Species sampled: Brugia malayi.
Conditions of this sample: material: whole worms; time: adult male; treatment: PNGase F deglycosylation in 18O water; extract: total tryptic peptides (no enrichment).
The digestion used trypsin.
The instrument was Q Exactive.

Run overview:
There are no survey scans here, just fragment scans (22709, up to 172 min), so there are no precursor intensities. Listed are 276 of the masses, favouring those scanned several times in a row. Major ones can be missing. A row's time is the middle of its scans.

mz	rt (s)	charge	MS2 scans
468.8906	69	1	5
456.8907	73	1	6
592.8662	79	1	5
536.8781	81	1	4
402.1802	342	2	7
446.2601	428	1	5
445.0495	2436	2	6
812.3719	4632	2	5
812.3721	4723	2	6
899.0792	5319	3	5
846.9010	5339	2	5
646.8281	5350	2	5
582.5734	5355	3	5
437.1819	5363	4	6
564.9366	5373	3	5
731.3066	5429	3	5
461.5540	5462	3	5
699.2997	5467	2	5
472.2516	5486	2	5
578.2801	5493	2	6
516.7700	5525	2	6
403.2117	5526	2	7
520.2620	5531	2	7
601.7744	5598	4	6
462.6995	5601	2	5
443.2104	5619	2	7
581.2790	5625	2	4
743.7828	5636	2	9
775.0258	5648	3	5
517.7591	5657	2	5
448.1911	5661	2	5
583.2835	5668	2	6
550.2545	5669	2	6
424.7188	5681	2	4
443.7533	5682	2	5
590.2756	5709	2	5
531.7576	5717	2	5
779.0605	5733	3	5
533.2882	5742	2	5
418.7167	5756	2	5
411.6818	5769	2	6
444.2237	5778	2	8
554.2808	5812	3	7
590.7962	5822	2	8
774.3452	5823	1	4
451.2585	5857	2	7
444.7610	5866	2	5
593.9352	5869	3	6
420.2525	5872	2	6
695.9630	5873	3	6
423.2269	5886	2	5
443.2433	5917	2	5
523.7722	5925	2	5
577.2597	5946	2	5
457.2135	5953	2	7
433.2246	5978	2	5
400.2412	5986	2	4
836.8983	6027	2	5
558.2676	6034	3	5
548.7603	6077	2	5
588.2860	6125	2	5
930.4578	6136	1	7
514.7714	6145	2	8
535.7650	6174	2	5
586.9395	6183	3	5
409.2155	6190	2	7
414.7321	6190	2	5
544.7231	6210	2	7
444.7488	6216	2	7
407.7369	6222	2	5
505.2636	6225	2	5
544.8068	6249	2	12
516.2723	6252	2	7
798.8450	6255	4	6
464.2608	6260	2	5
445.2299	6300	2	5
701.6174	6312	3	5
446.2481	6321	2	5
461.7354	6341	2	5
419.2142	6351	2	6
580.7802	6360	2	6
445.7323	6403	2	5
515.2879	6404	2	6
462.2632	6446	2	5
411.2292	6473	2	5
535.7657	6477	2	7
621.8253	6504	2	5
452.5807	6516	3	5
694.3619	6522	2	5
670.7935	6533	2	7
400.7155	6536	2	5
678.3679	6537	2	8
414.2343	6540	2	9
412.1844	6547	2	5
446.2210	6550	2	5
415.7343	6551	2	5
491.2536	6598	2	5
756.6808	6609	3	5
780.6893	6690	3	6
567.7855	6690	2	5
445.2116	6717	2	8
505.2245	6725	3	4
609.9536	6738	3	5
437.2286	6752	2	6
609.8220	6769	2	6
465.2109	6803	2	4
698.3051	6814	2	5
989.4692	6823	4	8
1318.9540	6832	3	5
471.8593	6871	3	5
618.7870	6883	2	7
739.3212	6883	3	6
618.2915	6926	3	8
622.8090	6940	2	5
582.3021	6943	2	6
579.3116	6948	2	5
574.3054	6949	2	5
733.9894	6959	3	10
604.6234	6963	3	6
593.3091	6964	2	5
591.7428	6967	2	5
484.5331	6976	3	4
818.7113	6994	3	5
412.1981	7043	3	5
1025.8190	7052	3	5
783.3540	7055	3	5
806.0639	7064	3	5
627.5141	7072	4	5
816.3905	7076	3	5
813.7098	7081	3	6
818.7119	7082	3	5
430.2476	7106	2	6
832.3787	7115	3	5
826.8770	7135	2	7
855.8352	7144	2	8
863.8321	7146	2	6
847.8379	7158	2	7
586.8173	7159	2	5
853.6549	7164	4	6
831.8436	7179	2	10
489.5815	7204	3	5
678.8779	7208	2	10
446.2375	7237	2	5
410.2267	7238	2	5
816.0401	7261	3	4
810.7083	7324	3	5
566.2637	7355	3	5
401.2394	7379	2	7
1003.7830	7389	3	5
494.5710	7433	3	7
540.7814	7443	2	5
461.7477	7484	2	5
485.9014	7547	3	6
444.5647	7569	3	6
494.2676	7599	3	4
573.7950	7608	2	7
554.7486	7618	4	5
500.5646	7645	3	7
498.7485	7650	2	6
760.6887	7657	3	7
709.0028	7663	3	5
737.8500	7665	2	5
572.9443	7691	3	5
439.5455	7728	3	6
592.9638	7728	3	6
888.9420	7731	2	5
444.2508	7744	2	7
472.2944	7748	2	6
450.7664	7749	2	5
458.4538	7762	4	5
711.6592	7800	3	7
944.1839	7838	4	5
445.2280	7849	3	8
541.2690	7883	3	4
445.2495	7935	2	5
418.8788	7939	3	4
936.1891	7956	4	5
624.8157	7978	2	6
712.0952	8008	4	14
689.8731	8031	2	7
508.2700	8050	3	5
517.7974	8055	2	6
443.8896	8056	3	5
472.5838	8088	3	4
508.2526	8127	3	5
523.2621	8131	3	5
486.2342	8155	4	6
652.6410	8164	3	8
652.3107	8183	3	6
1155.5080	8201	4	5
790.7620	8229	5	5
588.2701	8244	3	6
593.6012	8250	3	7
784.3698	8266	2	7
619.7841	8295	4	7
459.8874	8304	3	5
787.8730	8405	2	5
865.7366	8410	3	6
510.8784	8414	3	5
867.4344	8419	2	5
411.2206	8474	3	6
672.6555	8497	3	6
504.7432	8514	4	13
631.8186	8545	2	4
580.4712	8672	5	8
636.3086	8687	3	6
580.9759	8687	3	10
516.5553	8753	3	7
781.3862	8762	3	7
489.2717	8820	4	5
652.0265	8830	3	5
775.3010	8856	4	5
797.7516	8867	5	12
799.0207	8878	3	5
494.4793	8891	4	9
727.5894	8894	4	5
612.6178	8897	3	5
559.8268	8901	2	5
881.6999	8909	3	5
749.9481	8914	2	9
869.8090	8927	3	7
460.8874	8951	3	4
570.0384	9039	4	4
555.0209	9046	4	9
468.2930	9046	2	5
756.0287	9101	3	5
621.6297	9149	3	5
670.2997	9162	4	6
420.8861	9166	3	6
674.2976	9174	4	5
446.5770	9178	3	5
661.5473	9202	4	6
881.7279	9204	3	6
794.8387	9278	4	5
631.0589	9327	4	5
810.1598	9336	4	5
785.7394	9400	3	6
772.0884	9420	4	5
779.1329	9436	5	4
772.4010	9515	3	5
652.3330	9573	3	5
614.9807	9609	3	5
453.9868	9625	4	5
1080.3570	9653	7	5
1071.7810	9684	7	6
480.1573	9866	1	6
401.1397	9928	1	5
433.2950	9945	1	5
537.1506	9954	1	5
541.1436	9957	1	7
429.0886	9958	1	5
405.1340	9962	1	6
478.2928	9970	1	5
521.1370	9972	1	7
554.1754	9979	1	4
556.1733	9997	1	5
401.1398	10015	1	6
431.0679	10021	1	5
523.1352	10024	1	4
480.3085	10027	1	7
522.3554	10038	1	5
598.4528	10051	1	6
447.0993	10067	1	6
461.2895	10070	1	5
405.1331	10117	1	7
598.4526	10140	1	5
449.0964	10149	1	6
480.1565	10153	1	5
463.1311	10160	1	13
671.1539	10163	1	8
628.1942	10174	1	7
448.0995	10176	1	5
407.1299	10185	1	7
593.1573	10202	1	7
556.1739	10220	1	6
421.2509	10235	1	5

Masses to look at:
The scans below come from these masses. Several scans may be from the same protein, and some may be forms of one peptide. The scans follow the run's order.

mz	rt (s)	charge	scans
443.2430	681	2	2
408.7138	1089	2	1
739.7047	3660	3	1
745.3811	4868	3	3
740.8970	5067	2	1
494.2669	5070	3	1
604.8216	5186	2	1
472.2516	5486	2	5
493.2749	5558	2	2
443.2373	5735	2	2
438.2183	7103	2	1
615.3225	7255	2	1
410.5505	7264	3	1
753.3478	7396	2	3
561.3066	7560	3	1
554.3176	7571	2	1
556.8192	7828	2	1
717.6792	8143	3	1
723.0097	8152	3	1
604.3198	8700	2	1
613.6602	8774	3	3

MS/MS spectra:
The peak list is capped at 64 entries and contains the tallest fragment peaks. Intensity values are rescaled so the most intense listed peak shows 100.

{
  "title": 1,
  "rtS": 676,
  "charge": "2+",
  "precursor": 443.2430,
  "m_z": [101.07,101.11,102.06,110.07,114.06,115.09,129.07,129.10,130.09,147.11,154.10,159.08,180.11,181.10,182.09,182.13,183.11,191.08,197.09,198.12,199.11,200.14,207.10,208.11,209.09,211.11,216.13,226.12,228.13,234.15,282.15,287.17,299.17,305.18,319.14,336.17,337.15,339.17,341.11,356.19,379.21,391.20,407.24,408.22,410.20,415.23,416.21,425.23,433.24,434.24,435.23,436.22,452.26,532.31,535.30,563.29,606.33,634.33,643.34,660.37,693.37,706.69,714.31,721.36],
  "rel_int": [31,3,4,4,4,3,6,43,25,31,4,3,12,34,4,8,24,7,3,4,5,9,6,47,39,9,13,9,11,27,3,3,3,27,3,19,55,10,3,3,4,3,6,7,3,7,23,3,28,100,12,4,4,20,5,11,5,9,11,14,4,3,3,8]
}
Proposed peptides:
#1 QPQVQASK - confident, 99%
Peak assignments: y1 147.11, y2 234.15, y3 305.18, y4 433.24, y5 532.31, y6 660.37, y7²⁺ 379.21, b2 226.12, y1-H2O 129.10, y1-NH3 130.09, y2-H2O 216.13, y3-H2O 287.17, y4-H2O 415.23, y4-NH3 416.21, y6-NH3 643.34, b2-H2O 208.11, b2-NH3 209.09, b3-H2O 336.17, b3-NH3 337.15, b4-H2O 435.23, b4-NH3 436.22, b5-H2O 563.29, b6-H2O 634.33, b7-H2O 721.36, a1 101.07, a2 198.12, precursor-H2O²⁺ 434.24, internal AS 159.08, internal QV-CO 200.14, internal QV 228.13, internal VQA 299.17, internal QVQ 356.19, imm K 101.11

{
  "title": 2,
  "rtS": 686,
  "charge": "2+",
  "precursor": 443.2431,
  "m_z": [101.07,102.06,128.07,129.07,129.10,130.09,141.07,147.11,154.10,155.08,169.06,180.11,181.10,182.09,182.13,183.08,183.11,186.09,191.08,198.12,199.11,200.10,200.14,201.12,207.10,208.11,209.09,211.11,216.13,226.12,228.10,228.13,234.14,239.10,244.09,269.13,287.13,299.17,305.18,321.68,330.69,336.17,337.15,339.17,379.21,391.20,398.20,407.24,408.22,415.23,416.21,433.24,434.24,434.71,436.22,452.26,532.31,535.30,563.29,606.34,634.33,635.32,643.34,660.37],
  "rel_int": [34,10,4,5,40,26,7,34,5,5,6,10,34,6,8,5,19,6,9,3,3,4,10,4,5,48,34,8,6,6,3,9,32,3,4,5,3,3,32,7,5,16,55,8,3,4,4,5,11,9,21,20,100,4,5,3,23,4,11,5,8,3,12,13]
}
Same precursor as scan 1 and at about the same time. Shared peaks include that scan's b2, y1, y2, y3, y4, y5, y6 and y7²⁺.
Proposed peptides:
#1 QPQVQASK - confident, 99%
Peak assignments: y1 147.11, y2 234.14, y3 305.18, y4 433.24, y5 532.31, y6 660.37, y6²⁺ 330.69, y7²⁺ 379.21, b2 226.12, y1-H2O 129.10, y1-NH3 130.09, y2-H2O 216.13, y4-H2O 415.23, y4-NH3 416.21, y6-NH3 643.34, y6-H2O²⁺ 321.68, b2-H2O 208.11, b2-NH3 209.09, b3-H2O 336.17, b3-NH3 337.15, b4-NH3 436.22, b5-H2O 563.29, b6-H2O 634.33, a1 101.07, a2 198.12, precursor-H2O²⁺ 434.24, internal QA 200.10, internal QV-CO 200.14, internal QV 228.13, internal QAS-H2O 269.13, internal QAS 287.13, internal VQA 299.17

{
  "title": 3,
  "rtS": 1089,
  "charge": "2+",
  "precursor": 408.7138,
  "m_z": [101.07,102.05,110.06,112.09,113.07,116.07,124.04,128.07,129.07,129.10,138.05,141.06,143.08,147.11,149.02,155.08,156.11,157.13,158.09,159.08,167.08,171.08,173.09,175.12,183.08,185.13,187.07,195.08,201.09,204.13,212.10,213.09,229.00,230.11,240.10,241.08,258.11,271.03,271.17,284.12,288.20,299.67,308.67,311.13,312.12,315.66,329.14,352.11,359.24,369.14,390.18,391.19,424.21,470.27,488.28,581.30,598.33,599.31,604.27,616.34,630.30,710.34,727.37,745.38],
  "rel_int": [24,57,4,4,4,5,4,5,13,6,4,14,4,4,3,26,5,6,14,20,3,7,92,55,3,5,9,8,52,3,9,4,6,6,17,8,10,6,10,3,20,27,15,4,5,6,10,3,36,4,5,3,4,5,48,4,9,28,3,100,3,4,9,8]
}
Proposed peptides:
#1 AEQEALR - confident, 99%
Peak assignments: y1 175.12, y2 288.20, y3 359.24, y4 488.28, y5 616.34, y5²⁺ 308.67, y6 745.38, b2 201.09, b3 329.14, y1-NH3 158.09, y2-NH3 271.17, y4-H2O 470.27, y5-H2O 598.33, y5-NH3 599.31, y5-H2O²⁺ 299.67, y6-H2O 727.37, b2-H2O 183.08, b3-H2O 311.13, b3-NH3 312.12, a2 173.09, internal AL-CO 157.13, internal AL 185.13, internal EQ-CO 230.11, internal EQ-H2O 240.10, internal EQ 258.11, imm Q 101.07, imm E 102.05, imm R-NH3 112.09

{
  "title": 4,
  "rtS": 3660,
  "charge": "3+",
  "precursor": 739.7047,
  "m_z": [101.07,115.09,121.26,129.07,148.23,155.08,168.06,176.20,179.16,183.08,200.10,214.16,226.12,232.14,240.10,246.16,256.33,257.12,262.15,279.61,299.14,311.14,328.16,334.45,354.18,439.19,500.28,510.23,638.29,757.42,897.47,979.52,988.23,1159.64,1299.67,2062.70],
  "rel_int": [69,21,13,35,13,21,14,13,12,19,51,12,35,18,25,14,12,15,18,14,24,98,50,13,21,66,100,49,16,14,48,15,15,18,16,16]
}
Proposed peptides:
#1 [Gln->pyro-Glu]-QAQQAQIQAQNQPSNVPQQK - fairly confident, 90%
Peak assignments: y4 500.28, y8 897.47, b2 183.08, b3 311.14, b4 439.19, b5 510.23, b6 638.29, a2 155.08, internal AQ 200.10, internal QP 226.12, internal QQ 257.12, internal PSN 299.14, internal AQQ 328.16, internal PQQ 354.18, imm Q 101.07

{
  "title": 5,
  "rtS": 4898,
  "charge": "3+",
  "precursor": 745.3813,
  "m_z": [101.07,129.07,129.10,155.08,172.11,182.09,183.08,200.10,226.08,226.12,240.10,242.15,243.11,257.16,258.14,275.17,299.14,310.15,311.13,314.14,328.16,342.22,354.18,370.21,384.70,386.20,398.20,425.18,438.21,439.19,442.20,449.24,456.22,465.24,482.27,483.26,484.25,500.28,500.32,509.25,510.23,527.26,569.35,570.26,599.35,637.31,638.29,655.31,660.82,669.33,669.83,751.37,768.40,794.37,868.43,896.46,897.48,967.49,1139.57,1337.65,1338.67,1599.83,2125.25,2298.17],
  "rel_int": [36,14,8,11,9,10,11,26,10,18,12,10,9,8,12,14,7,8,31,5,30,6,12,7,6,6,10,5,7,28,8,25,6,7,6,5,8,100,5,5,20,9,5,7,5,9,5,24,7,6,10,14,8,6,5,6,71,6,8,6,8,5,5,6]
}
Relative to scan 4, the neutral mass is about 17.03 Da heavier. Recurring here: that scan's y4 and y8. Moved by the same mass: that scan's b2 to 200.10, b3 to 328.16, b4 to 456.22, b5 to 527.26, b6 to 655.31.
Proposed peptides:
#1 QAQQAQIQAQNQPSNVPQQK - confident, 99%
Peak assignments: y2 275.17, y4 500.28, y5 599.35, y8 897.48, y8²⁺ 449.24, y10 1139.57, y12 1338.67, y12²⁺ 669.83, b2 200.10, b3 328.16, b4 456.22, b5 527.26, b6 655.31, b7 768.40, b8 896.46, b9 967.49, b12 1337.65, y1-H2O 129.10, y2-H2O 257.16, y2-NH3 258.14, y3-NH3 386.20, y4-H2O 482.27, y4-NH3 483.26, b2-H2O 182.09, b2-NH3 183.08, b3-H2O 310.15, b3-NH3 311.13, b4-H2O 438.21, b4-NH3 439.19, b5-H2O 509.25, b5-NH3 510.23, b6-H2O 637.31, b6-NH3 638.29, b7-NH3 751.37, a1 101.07, a2 172.11, internal QP 226.12, internal QI 242.15, internal QN 243.11, internal PSN 299.14, internal AQN 314.14, internal PQQ 354.18, internal QIQ 370.21, internal PSNV 398.20, internal QAQN 442.20

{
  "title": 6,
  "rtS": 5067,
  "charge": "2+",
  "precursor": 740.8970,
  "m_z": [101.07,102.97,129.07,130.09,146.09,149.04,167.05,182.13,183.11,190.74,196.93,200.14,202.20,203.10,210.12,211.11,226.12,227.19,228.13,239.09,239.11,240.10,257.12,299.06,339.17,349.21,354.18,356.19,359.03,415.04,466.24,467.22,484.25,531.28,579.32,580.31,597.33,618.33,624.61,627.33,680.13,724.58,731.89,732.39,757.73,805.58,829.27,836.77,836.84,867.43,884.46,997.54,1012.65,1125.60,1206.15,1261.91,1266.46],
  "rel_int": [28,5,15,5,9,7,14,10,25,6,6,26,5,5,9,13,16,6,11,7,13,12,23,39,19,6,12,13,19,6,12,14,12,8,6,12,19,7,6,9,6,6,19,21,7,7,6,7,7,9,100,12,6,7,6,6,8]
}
Proposed peptides:
#1 QVQQIPQQQQQK - fairly confident, 90%
Peak assignments: y4 531.28, y7 884.46, y8 997.54, y9 1125.60, y10²⁺ 627.33, b2 228.13, b3 356.19, b4 484.25, b5 597.33, y1-NH3 130.09, y7-NH3 867.43, b2-H2O 210.12, b2-NH3 211.11, b3-NH3 339.17, b4-H2O 466.24, b4-NH3 467.22, b5-H2O 579.32, b5-NH3 580.31, a1 101.07, a2 200.14, precursor-H2O²⁺ 731.89, precursor-NH3²⁺ 732.39, internal PQ 226.12, internal QQ 257.12, internal PQQ 354.18

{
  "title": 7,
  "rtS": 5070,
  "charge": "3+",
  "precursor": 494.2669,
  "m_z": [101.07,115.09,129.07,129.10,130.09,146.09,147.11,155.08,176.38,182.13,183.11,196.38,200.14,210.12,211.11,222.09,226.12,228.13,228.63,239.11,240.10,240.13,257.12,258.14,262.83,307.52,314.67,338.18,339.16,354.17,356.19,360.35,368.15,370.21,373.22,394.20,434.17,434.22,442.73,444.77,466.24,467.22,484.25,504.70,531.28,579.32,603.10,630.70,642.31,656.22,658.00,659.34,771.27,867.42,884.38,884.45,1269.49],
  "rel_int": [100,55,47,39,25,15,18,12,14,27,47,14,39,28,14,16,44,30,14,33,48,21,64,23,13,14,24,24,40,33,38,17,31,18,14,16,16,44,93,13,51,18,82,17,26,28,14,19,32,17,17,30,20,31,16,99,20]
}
The same neutral mass as scan 6, in a different charge state and at about the same time. Shared peaks include that scan's b2, b3, b4, y4 and y7.
Proposed peptides:
#1 QVQQIPQQQQQK - confident, 99%
Peak assignments: y1 147.11, y4 531.28, y5 659.34, y6²⁺ 394.20, y7 884.45, y7²⁺ 442.73, b2 228.13, b3 356.19, b4 484.25, y1-H2O 129.10, y1-NH3 130.09, y2-NH3 258.14, y5-NH3 642.31, y7-NH3 867.42, y7-NH3²⁺ 434.22, b2-H2O 210.12, b2-NH3 211.11, b3-H2O 338.18, b3-NH3 339.16, b4-H2O 466.24, b4-NH3 467.22, b5-H2O 579.32, a1 101.07, a2 200.14, internal PQ 226.12, internal QQ 257.12, internal PQQ 354.17, internal QQI 370.21

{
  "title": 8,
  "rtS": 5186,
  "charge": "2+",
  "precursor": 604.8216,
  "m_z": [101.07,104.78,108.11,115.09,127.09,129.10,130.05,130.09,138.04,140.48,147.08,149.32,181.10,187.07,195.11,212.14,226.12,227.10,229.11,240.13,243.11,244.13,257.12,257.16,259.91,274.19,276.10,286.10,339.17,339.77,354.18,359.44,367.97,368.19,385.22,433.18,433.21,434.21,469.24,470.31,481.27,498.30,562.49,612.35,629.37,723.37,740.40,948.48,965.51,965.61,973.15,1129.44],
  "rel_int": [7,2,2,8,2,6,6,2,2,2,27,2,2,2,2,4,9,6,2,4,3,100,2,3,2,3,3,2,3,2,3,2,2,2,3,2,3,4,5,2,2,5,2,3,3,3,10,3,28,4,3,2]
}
Proposed peptides:
#1 KQQINQPQPQ - confident, 99%
Peak assignments: y1 147.08, y2 244.13, y4 469.24, b2 257.16, b3 385.22, b4 498.30, b5 612.35, b6 740.40, b8 965.51, y1-NH3 130.05, y2-H2O 226.12, y2-NH3 227.10, y3-H2O 354.18, b2-NH3 240.13, b3-NH3 368.19, b4-NH3 481.27, b6-NH3 723.37, b8-NH3 948.48, a4 470.31, internal NQ 243.11, internal QQ 257.12, imm Q 101.07

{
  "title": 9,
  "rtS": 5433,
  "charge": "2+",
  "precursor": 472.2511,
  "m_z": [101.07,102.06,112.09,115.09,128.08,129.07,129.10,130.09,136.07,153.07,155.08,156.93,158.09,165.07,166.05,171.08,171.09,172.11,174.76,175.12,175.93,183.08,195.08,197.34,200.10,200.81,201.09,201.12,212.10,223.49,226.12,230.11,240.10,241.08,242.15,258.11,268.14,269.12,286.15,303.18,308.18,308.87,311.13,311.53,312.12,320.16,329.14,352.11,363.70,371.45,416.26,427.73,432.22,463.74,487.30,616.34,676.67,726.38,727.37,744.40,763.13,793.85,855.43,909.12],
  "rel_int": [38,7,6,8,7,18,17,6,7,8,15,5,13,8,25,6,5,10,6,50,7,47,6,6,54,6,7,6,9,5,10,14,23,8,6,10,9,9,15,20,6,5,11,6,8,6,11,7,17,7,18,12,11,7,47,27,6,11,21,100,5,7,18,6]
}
Proposed peptides:
#1 AQQEALQR - confident, 99%
Peak assignments: y1 175.12, y2 303.18, y3 416.26, y4 487.30, y5 616.34, y6 744.40, b2 200.10, y1-NH3 158.09, y2-NH3 286.15, y6-H2O 726.38, y6-NH3 727.37, y6-H2O²⁺ 363.70, y7-NH3 855.43, y7-H2O²⁺ 427.73, b2-NH3 183.08, b3-NH3 311.13, a2 172.11, precursor-NH3²⁺ 463.74, internal EA 201.09, internal QE-CO 230.11, internal QE-H2O 240.10, internal LQ 242.15, internal QE 258.11, internal QEA 329.14, imm Q 101.07, imm E 102.06, imm R-NH3 112.09

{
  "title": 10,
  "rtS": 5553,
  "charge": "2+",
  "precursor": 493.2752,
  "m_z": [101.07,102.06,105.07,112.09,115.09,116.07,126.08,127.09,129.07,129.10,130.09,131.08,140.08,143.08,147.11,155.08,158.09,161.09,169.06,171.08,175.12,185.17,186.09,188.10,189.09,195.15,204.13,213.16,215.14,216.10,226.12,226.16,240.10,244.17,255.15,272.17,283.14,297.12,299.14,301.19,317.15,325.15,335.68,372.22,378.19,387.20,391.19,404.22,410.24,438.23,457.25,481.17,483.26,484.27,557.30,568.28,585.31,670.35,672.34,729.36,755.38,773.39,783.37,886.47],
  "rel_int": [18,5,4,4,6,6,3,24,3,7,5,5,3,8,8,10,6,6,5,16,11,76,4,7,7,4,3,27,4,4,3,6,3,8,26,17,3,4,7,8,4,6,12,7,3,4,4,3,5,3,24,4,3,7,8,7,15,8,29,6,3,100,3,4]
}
Proposed peptides:
#1 VITSQGQPR - confident, 99%
Peak assignments: y1 175.12, y2 272.17, y4 457.25, y5 585.31, y6 672.34, y7 773.39, y7²⁺ 387.20, y8 886.47, b2 213.16, y1-NH3 158.09, y2-NH3 255.15, y5-NH3 568.28, y7-H2O 755.38, y7-H2O²⁺ 378.19, b2-H2O 195.15, a2 185.17, precursor-H2O²⁺ 484.27, internal TS-CO 161.09, internal TS-H2O 171.08, internal QG 186.09, internal SQ-CO 188.10, internal TS 189.09, internal IT 215.14, internal SQ 216.10, internal QP 226.12, internal GQP 283.14, internal TSQ-H2O 299.14, internal TSQ 317.15, imm Q 101.07, imm R-NH3 112.09

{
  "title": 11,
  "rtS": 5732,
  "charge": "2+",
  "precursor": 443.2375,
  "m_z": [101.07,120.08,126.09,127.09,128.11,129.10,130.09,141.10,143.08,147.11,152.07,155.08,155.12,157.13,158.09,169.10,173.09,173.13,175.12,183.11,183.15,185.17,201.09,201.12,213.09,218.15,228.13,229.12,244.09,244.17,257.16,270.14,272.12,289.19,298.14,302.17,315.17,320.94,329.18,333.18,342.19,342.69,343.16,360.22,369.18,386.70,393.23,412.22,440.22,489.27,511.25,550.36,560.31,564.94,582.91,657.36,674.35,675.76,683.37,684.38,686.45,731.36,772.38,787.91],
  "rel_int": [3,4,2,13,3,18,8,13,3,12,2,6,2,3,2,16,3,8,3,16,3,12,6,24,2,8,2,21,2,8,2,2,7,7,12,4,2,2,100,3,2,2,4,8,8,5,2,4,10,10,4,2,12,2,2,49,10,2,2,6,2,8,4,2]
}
Proposed peptides:
#1 LDPAEAAAK - confident, 99%
Peak assignments: y1 147.11, y2 218.15, y3 289.19, y4 360.22, y5 489.27, y6 560.31, y7 657.36, y7²⁺ 329.18, y8 772.38, y8²⁺ 386.70, b2 229.12, y1-H2O 129.10, y1-NH3 130.09, a2 201.12, internal PA-CO 141.10, internal AA 143.08, internal PA 169.10, internal AE-CO 173.09, internal AE 201.09, internal DP 213.09, internal AEA 272.12, internal PAE 298.14, internal AEAA 343.16, internal PAEA 369.18, internal PAEAA 440.22, internal PAEAAA 511.25

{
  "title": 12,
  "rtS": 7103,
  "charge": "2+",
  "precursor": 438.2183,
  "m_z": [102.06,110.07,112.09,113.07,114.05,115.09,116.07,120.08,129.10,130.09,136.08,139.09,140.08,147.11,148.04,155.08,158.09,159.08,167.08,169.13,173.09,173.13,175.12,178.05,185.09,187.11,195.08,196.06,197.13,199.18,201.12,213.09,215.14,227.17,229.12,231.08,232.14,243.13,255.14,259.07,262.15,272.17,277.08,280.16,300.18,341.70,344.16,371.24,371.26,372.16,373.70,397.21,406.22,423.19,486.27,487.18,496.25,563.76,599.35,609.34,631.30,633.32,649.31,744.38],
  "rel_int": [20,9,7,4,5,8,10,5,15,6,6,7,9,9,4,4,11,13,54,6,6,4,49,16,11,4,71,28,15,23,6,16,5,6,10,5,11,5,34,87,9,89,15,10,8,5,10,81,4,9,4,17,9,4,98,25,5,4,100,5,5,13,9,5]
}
Proposed peptides:
#1 EM[Oxidation]IDVPR - confident, 99%
Peak assignments: y1 175.12, y2 272.17, y3 371.24, y4 486.27, y5 599.35, y5²⁺ 300.18, y6²⁺ 373.70, b2 277.08, y1-NH3 158.09, y2-NH3 255.14, y6-CH4SO²⁺ 341.70, b2-CH4SO 213.09, b2-H2O 259.07, b3-H2O 372.16, b4-H2O 487.18, a1 102.06, precursor-CH4SO²⁺ 406.22, internal VP-CO 169.13, internal VP 197.13, internal ID-CO 201.12, internal ID 229.12, imm R-NH3 112.09

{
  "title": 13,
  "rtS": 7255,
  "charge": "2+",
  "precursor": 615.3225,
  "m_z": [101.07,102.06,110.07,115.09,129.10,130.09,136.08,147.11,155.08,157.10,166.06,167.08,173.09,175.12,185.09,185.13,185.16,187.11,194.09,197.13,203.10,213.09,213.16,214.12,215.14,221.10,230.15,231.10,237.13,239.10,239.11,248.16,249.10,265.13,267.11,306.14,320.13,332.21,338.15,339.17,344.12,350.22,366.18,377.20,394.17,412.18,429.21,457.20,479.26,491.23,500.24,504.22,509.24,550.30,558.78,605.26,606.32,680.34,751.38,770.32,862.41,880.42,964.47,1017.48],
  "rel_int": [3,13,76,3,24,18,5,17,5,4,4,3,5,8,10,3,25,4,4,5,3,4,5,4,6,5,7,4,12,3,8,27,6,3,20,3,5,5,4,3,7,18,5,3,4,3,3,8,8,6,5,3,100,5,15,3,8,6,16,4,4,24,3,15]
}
Proposed peptides:
#1 IVHEATTTETK - confident, 99%
Peak assignments: y1 147.11, y2 248.16, y3 377.20, y6 680.34, y7 751.38, y8 880.42, y9 1017.48, y9²⁺ 509.24, y10²⁺ 558.78, b2 213.16, b3 350.22, b4 479.26, b5 550.30, y1-H2O 129.10, y1-NH3 130.09, y2-H2O 230.15, y8-H2O 862.41, y9-H2O²⁺ 500.24, b3-H2O 332.21, b9-H2O 964.47, a2 185.16, precursor-H2O²⁺ 606.32, internal AT-H2O 155.08, internal AT 173.09, internal TT-H2O 185.09, internal TT 203.10, internal TE-H2O 213.09, internal TE 231.10, internal VH 237.13, internal HE-CO 239.11, internal HE-H2O 249.10, internal HE 267.11, internal HEA-H2O 320.13, internal HEA 338.15, internal VHE 366.18, imm E 102.06, imm H 110.07

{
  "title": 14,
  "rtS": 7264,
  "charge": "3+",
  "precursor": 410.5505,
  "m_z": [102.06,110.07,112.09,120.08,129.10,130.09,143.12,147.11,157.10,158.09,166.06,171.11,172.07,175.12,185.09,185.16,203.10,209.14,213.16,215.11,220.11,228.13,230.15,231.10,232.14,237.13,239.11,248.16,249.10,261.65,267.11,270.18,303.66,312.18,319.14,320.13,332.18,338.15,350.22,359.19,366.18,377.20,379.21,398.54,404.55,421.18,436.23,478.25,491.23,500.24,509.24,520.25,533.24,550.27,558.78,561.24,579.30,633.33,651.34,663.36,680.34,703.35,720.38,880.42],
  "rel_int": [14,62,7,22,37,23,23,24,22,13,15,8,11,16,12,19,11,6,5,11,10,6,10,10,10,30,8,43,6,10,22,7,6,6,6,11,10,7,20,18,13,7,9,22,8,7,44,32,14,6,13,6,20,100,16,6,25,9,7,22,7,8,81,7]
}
The same neutral mass as scan 13, at another charge and at about the same time. The peaks in common include scan 13's b3, y1, y2, y3, y6, y8, y9²⁺ and y10²⁺.
Proposed peptides:
#1 IVHEATTTETK - confident, 99%
Peak assignments: y1 147.11, y2 248.16, y3 377.20, y4 478.25, y5 579.30, y6 680.34, y8 880.42, y9²⁺ 509.24, y10²⁺ 558.78, b2 213.16, b3 350.22, b6 651.34, y1-H2O 129.10, y1-NH3 130.09, y2-H2O 230.15, y3-H2O 359.19, y9-H2O²⁺ 500.24, y10-NH3²⁺ 550.27, b6-H2O 633.33, a2 185.16, precursor-H2O³⁺ 404.55, internal TT-H2O 185.09, internal TT 203.10, internal VH-CO 209.14, internal TE 231.10, internal VH 237.13, internal HE-CO 239.11, internal HE-H2O 249.10, internal HE 267.11, internal HEA-H2O 320.13, internal HEA 338.15, internal VHE 366.18, imm E 102.06, imm H 110.07
Probably mixed in: VGINGFGR, charge 2, m/z 410.23; its peaks: b2 157.10, y1 175.12, y2 232.14, b3 270.18, y3 379.21, y4 436.23, y6 663.36, y7 720.38

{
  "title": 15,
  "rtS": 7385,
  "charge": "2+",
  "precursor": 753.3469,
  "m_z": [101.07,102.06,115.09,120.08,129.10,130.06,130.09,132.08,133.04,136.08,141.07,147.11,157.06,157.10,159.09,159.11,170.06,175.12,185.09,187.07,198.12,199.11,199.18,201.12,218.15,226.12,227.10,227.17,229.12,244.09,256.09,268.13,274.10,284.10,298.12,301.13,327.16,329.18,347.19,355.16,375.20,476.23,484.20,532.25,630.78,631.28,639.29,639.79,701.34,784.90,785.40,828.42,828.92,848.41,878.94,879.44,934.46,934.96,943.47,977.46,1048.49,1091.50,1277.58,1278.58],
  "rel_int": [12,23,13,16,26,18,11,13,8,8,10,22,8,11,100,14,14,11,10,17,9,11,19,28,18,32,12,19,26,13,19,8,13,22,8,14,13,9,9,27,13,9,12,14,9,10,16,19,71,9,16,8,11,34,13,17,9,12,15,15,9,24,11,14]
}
Proposed peptides:
#1 VEWNEFPQEEAK - confident, 99%
Peak assignments: y1 147.11, y2 218.15, y3 347.19, y4 476.23, y6 701.34, y7 848.41, y8 977.46, y9 1091.50, y10 1277.58, y10²⁺ 639.29, b2 229.12, y1-H2O 129.10, y1-NH3 130.09, y3-H2O 329.18, y10-NH3²⁺ 630.78, a2 201.12, internal PQE 355.16, internal PQEE 484.20, imm Q 101.07, imm E 102.06, imm F 120.08, imm W 159.09, y10-NH3²⁺ isotope 631.28, y10²⁺ isotope 639.79, y10 isotope 1278.58

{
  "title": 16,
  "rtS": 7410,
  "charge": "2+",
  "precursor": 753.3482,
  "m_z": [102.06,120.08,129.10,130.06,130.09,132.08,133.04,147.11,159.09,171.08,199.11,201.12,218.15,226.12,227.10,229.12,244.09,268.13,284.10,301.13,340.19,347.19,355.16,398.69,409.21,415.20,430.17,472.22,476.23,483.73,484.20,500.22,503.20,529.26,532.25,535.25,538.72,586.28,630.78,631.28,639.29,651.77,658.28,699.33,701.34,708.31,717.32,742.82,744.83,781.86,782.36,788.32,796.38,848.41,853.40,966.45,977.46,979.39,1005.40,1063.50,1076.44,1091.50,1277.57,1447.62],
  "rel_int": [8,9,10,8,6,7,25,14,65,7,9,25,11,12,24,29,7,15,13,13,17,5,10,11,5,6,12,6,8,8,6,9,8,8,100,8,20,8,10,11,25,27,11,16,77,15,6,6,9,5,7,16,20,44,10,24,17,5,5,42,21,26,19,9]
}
The same precursor as scan 15 and at about the same time. Recurring here: that scan's y3, y4, y6, y7, y8, y9, y10 and y10²⁺.
Proposed peptides:
#1 VEWNEFPQEEAK - confident, 99%
Peak assignments: y1 147.11, y2 218.15, y3 347.19, y4 476.23, y6 701.34, y7 848.41, y8 977.46, y9 1091.50, y10 1277.57, y10²⁺ 639.29, b2 229.12, b3 415.20, b5 658.28, y1-H2O 129.10, y1-NH3 130.09, y5-H2O 586.28, y10-NH3²⁺ 630.78, b6-NH3 788.32, a2 201.12, precursor-NH3²⁺ 744.83, internal PQ 226.12, internal NE 244.09, internal WN 301.13, internal PQE 355.16, internal EWN 430.17, imm E 102.06, imm F 120.08, imm W 159.09, y10-NH3²⁺ isotope 631.28

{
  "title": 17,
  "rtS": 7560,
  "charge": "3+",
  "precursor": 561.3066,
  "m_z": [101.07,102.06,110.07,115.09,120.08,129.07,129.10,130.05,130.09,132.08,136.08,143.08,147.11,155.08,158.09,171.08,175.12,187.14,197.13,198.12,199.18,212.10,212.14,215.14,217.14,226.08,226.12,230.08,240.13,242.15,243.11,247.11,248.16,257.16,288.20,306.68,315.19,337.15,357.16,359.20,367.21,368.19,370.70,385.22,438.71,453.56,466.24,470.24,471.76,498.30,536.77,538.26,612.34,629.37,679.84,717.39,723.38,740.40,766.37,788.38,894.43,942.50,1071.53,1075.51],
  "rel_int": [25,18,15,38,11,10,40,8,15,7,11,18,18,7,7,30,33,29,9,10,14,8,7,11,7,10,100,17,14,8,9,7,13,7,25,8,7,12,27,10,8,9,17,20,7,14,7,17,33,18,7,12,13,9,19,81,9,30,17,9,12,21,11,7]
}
Compared with scan 8, this peptide measures about 473.27 Da heavier. The peaks in common include that scan's b2, b3, b4, b5 and b6. Moved by the same mass: scan 8's y2 to 717.39 (y6 here), y4 to 942.50 (y8 here).
Proposed peptides:
#1 KQQINQPQPQMITK - confident, 99%
Peak assignments: y1 147.11, y2 248.16, y6 717.39, y6²⁺ 359.20, y8 942.50, y8²⁺ 471.76, b2 257.16, b3 385.22, b4 498.30, b5 612.34, b5²⁺ 306.68, b6 740.40, b6²⁺ 370.70, y1-H2O 129.10, y1-NH3 130.09, b2-NH3 240.13, b2-H2O²⁺ 120.08, b3-H2O 367.21, b3-NH3 368.19, b6-NH3 723.38, internal PQM 357.16, internal PQMI 470.24, imm Q 101.07

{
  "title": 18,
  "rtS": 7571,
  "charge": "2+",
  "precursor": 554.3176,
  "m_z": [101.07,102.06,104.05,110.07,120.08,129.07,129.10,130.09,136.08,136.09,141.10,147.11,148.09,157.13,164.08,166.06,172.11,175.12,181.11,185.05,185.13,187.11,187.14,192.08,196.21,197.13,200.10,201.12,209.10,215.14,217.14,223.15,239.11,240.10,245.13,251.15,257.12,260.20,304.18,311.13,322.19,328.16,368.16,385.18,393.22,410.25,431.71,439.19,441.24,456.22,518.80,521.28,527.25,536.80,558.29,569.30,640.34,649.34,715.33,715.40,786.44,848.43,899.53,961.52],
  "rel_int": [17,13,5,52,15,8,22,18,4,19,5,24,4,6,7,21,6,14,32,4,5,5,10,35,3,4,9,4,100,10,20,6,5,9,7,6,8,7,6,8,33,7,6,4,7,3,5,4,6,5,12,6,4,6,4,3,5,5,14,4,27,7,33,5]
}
Proposed peptides:
#1 AHLAQQQAIK - confident, 99%
Peak assignments: y1 147.11, y2 260.20, y7 786.44, y8 899.53, y9²⁺ 518.80, b2 209.10, b3 322.19, b4 393.22, b5 521.28, b6 649.34, b8 848.43, b9 961.52, y1-H2O 129.10, y1-NH3 130.09, b3-H2O 304.18, a2 181.11, internal LA-CO 157.13, internal LA 185.13, internal AQ 200.10, internal HL-CO 223.15, internal HL 251.15, internal QQ 257.12, internal AQQ 328.16, internal QQQ 385.18, internal LAQQ 441.24, internal AQQQ 456.22, imm Q 101.07, imm H 110.07

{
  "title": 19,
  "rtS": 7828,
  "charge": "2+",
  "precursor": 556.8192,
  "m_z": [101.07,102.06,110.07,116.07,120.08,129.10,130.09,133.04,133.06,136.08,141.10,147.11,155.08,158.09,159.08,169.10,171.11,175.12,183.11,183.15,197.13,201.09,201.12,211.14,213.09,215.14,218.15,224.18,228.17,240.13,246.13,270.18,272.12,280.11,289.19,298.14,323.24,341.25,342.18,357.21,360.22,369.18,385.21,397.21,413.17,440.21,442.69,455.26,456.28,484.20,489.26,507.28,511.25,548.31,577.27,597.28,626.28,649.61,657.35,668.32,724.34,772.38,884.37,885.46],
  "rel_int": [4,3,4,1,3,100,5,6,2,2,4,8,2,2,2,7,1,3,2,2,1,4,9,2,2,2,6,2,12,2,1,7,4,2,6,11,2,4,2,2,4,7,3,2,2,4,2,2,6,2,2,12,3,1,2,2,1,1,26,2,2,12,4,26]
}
Against scan 11, this peptide measures about 227.16 Da heavier. Recurring here: that scan's y1, y2, y3, y4, y5, y7 and y8. Moved by the same mass: scan 11's b2 to 456.28 (b4 here).
Proposed peptides:
#1 VKLDPAEAAAK - confident, 99%
Peak assignments: y1 147.11, y2 218.15, y3 289.19, y4 360.22, y5 489.26, y7 657.35, y8 772.38, y9 885.46, y10²⁺ 507.28, b2 228.17, b3 341.25, b4 456.28, y1-H2O 129.10, y1-NH3 130.09, y2-NH3 201.12, b2-NH3 211.14, b3-H2O 323.24, internal AEA 272.12, internal PAE 298.14, internal KLD 357.21, internal PAEA 369.18, internal LDPA 397.21, internal DPAE 413.17, internal PAEAA 440.21, internal PAEAAA 511.25, imm E 102.06

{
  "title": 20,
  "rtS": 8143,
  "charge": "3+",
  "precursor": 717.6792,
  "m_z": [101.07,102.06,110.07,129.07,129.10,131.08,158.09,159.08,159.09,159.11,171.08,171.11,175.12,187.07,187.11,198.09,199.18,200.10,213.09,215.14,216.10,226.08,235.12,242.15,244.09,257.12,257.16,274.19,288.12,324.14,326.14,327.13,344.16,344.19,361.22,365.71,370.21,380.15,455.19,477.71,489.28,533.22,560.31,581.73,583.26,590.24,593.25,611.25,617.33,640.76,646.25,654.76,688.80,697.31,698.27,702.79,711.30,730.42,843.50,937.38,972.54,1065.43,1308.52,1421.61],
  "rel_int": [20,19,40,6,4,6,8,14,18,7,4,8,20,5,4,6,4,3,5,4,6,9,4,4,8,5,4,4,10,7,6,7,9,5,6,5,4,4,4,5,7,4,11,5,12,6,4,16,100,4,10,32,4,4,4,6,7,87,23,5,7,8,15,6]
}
Proposed peptides:
#1 TGEWHPDNQNEIIGAQSVR - confident, 99%
Peak assignments: y1 175.12, y2 274.19, y3 361.22, y4 489.28, y5 560.31, y6 617.33, y7 730.42, y7²⁺ 365.71, y8 843.50, y9 972.54, b2 159.08, b3 288.12, b5 611.25, b8 937.38, b9 1065.43, b9²⁺ 533.22, b10²⁺ 590.24, b11 1308.52, b11²⁺ 654.76, b12 1421.61, b12²⁺ 711.30, y1-NH3 158.09, y2-NH3 257.16, y3-NH3 344.19, b5-H2O 593.25, b10-NH3²⁺ 581.73, b11-NH3²⁺ 646.25, b12-NH3²⁺ 702.79, a2 131.08, a5 583.26, internal GA 129.07, internal SV-CO 159.11, internal IG 171.11, internal GE 187.07, internal SV 187.11, internal QS-H2O 198.09, internal AQ 200.10, internal PD 213.09, internal QS 216.10, internal NE-H2O 226.08, internal HP 235.12, internal IGA 242.15, internal NE 244.09, internal GAQ 257.12, internal WH 324.14, internal PDN 327.13, internal GAQS 344.16, internal IGAQ 370.21, internal PDNQ 455.19, imm Q 101.07, imm E 102.06, imm H 110.07, imm W 159.09

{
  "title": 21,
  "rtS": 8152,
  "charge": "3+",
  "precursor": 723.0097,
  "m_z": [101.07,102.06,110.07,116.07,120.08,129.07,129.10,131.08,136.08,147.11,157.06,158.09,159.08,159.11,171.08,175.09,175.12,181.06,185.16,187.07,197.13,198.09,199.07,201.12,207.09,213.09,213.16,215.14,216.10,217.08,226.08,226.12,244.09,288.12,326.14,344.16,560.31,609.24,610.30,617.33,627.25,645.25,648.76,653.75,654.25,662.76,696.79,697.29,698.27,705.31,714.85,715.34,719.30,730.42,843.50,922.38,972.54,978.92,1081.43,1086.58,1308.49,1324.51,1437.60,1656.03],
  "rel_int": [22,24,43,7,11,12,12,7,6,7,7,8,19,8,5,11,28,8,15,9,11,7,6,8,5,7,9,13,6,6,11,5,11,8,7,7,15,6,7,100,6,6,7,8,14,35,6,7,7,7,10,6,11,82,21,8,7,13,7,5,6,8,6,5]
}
Against scan 20, this peptide measures about 15.99 Da heavier. The peaks in common include that scan's b2, b3, y1, y5, y6, y7, y8 and y9. Moved by the same mass, divided by the ion's charge: scan 20's b5 to 627.25, b9 to 1081.43, b11 to 1324.51, b11²⁺ to 662.76, b12 to 1437.60.
Proposed peptides:
#1 TGEW[Oxidation]HPDNQNEIIGAQSVR - tentative, 50%
#2 TGEWH[Oxidation]PDNQNEIIGAQSVR - doubtful, 25%
#3 other - doubtful, 25%
Localization is not certain.
Peak assignments, assuming the first: y1 175.12, y5 560.31, y6 617.33, y7 730.42, y8 843.50, y9 972.54, y10 1086.58, b2 159.08, b3 288.12, b5 627.25, b9 1081.43, b11 1324.51, b11²⁺ 662.76, b12 1437.60, b12²⁺ 719.30, y1-NH3 158.09, b5-H2O 609.24, b11-H2O²⁺ 653.75, b11-NH3²⁺ 654.25, a2 131.08, internal GA 129.07, internal GE 187.07, internal QS-H2O 198.09, internal PD 213.09, internal QS 216.10, internal NE-H2O 226.08, internal NE 244.09, internal GAQS 344.16, internal PDNQNE 698.27, imm Q 101.07, imm E 102.06, imm H 110.07

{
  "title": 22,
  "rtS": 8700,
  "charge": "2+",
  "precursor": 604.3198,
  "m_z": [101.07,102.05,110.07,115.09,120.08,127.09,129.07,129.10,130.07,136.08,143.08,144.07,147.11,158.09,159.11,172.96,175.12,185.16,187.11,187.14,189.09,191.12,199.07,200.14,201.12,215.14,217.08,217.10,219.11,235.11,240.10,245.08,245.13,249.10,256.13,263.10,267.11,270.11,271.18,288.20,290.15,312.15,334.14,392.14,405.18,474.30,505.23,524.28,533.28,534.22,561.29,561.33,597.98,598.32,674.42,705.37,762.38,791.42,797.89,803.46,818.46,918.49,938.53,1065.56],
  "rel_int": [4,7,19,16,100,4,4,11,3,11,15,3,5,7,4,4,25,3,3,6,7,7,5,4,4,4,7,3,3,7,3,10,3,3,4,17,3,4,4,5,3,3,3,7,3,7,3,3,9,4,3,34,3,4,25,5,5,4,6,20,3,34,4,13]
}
Proposed peptides:
#1 AAFDELSSVLR - confident, 99%
Peak assignments: y1 175.12, y2 288.20, y4 474.30, y5 561.33, y6 674.42, y7 803.46, y8 918.49, y9 1065.56, y9²⁺ 533.28, b2 143.08, b3 290.15, b4 405.18, b5 534.22, y1-NH3 158.09, y2-NH3 271.18, y9-H2O²⁺ 524.28, a2 115.09, internal SV-CO 159.11, internal SV 187.11, internal AF-CO 191.12, internal LS 201.12, internal DE-CO 217.08, internal AF 219.11, internal FD-CO 235.11, internal DE 245.08, internal FD 263.10, internal AFD 334.14, internal FDE 392.14, internal FDEL 505.23, imm E 102.05, imm F 120.08

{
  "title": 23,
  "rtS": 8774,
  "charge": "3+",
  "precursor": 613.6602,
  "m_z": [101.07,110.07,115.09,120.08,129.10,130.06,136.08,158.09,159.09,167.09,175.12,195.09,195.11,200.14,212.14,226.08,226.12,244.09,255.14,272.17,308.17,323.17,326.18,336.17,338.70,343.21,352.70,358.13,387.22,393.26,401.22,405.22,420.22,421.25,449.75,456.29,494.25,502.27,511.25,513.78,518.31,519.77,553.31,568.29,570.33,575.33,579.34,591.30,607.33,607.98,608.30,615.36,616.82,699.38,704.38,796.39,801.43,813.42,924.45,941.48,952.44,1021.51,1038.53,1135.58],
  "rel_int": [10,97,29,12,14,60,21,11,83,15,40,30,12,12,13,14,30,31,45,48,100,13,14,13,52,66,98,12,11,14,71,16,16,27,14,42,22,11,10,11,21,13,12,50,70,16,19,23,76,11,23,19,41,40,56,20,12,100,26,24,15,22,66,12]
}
Proposed peptides:
#1 IGHIWPPPQNENIAPR - confident, 99%
Peak assignments: y1 175.12, y2 272.17, y3 343.21, y4 456.29, y5 570.33, y6 699.38, y7 813.42, y8 941.48, y9 1038.53, y9²⁺ 519.77, y10 1135.58, y10²⁺ 568.29, y11²⁺ 616.82, b3 308.17, b4 421.25, b5 607.33, b6 704.38, b6²⁺ 352.70, b7 801.43, b7²⁺ 401.22, b8²⁺ 449.75, b9²⁺ 513.78, y1-NH3 158.09, y2-NH3 255.14, y3-NH3 326.18, y5-NH3 553.31, y7-NH3 796.39, y8-NH3 924.45, y9-NH3 1021.51, y9-NH3²⁺ 511.25, y11-NH3²⁺ 608.30, a4 393.26, a5 579.34, precursor-NH3³⁺ 607.98, internal GH-CO 167.09, internal GH 195.09, internal PP 195.11, internal NE-H2O 226.08, internal PQ 226.12, internal NE 244.09, internal PPQ 323.17, internal NEN 358.13, internal PPPQ 420.22, internal GHIW 494.25, imm Q 101.07, imm H 110.07, imm W 159.09

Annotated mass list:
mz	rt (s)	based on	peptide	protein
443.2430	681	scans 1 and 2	QPQVQASK	Bm6544 (A0A0I9N4S2)
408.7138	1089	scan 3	AEQEALR	Bm6544 (A0A0I9N4S2)
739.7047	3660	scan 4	[Gln->pyro-Glu]-QAQQAQIQAQNQPSNVPQQK	Bm6544 (A0A0I9N4S2)
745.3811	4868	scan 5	QAQQAQIQAQNQPSNVPQQK	Bm6544 (A0A0I9N4S2)
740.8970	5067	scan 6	QVQQIPQQQQQK	Bm6544 (A0A0I9N4S2)
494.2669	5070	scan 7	QVQQIPQQQQQK	Bm6544 (A0A0I9N4S2)
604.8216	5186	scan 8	KQQINQPQPQ	Bm6544 (A0A0I9N4S2)
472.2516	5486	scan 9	AQQEALQR	Bm6544 (A0A0I9N4S2)
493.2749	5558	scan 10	VITSQGQPR	Bm6544 (A0A0I9N4S2)
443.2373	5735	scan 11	LDPAEAAAK	Bm6544 (A0A0I9N4S2)
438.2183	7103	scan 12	EM[Oxidation]IDVPR	Bm6544 (A0A0I9N4S2)
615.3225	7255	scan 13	IVHEATTTETK	Bm6544 (A0A0I9N4S2)
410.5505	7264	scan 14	IVHEATTTETK	Bm6544 (A0A0I9N4S2)
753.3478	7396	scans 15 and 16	VEWNEFPQEEAK	Bm6544 (A0A0I9N4S2)
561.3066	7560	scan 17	KQQINQPQPQMITK	Bm6544 (A0A0I9N4S2)
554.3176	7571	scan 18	AHLAQQQAIK	Bm6544 (A0A0I9N4S2)
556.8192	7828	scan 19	VKLDPAEAAAK	Bm6544 (A0A0I9N4S2)
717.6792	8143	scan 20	TGEWHPDNQNEIIGAQSVR	Bm6544 (A0A0I9N4S2)
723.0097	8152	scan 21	TGEW[Oxidation]HPDNQNEIIGAQSVR (uncertain)	Bm6544 (A0A0I9N4S2), if the peptide is right
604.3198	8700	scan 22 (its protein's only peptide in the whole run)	AAFDELSSVLR	Bm7395 (A0A0H5S5E7) (rests on one peptide)
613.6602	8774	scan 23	IGHIWPPPQNENIAPR	Bm6544 (A0A0I9N4S2)

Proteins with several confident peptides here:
- Scans 1, 2, 3, 4, 5, 6, 7, 8, 9, 10, 11, 12, 13, 14, 15, 16, 17, 18, 19, 20 and 23: 16 peptides of Bm6544 (Bm6544, A0A0I9N4S2). These scans cover residues 68-98, 124-141, 224-230, 253-294, 301-312, 463-481, 484-502 and 510-525 of its 665 residues. Scan 21 may belong here too.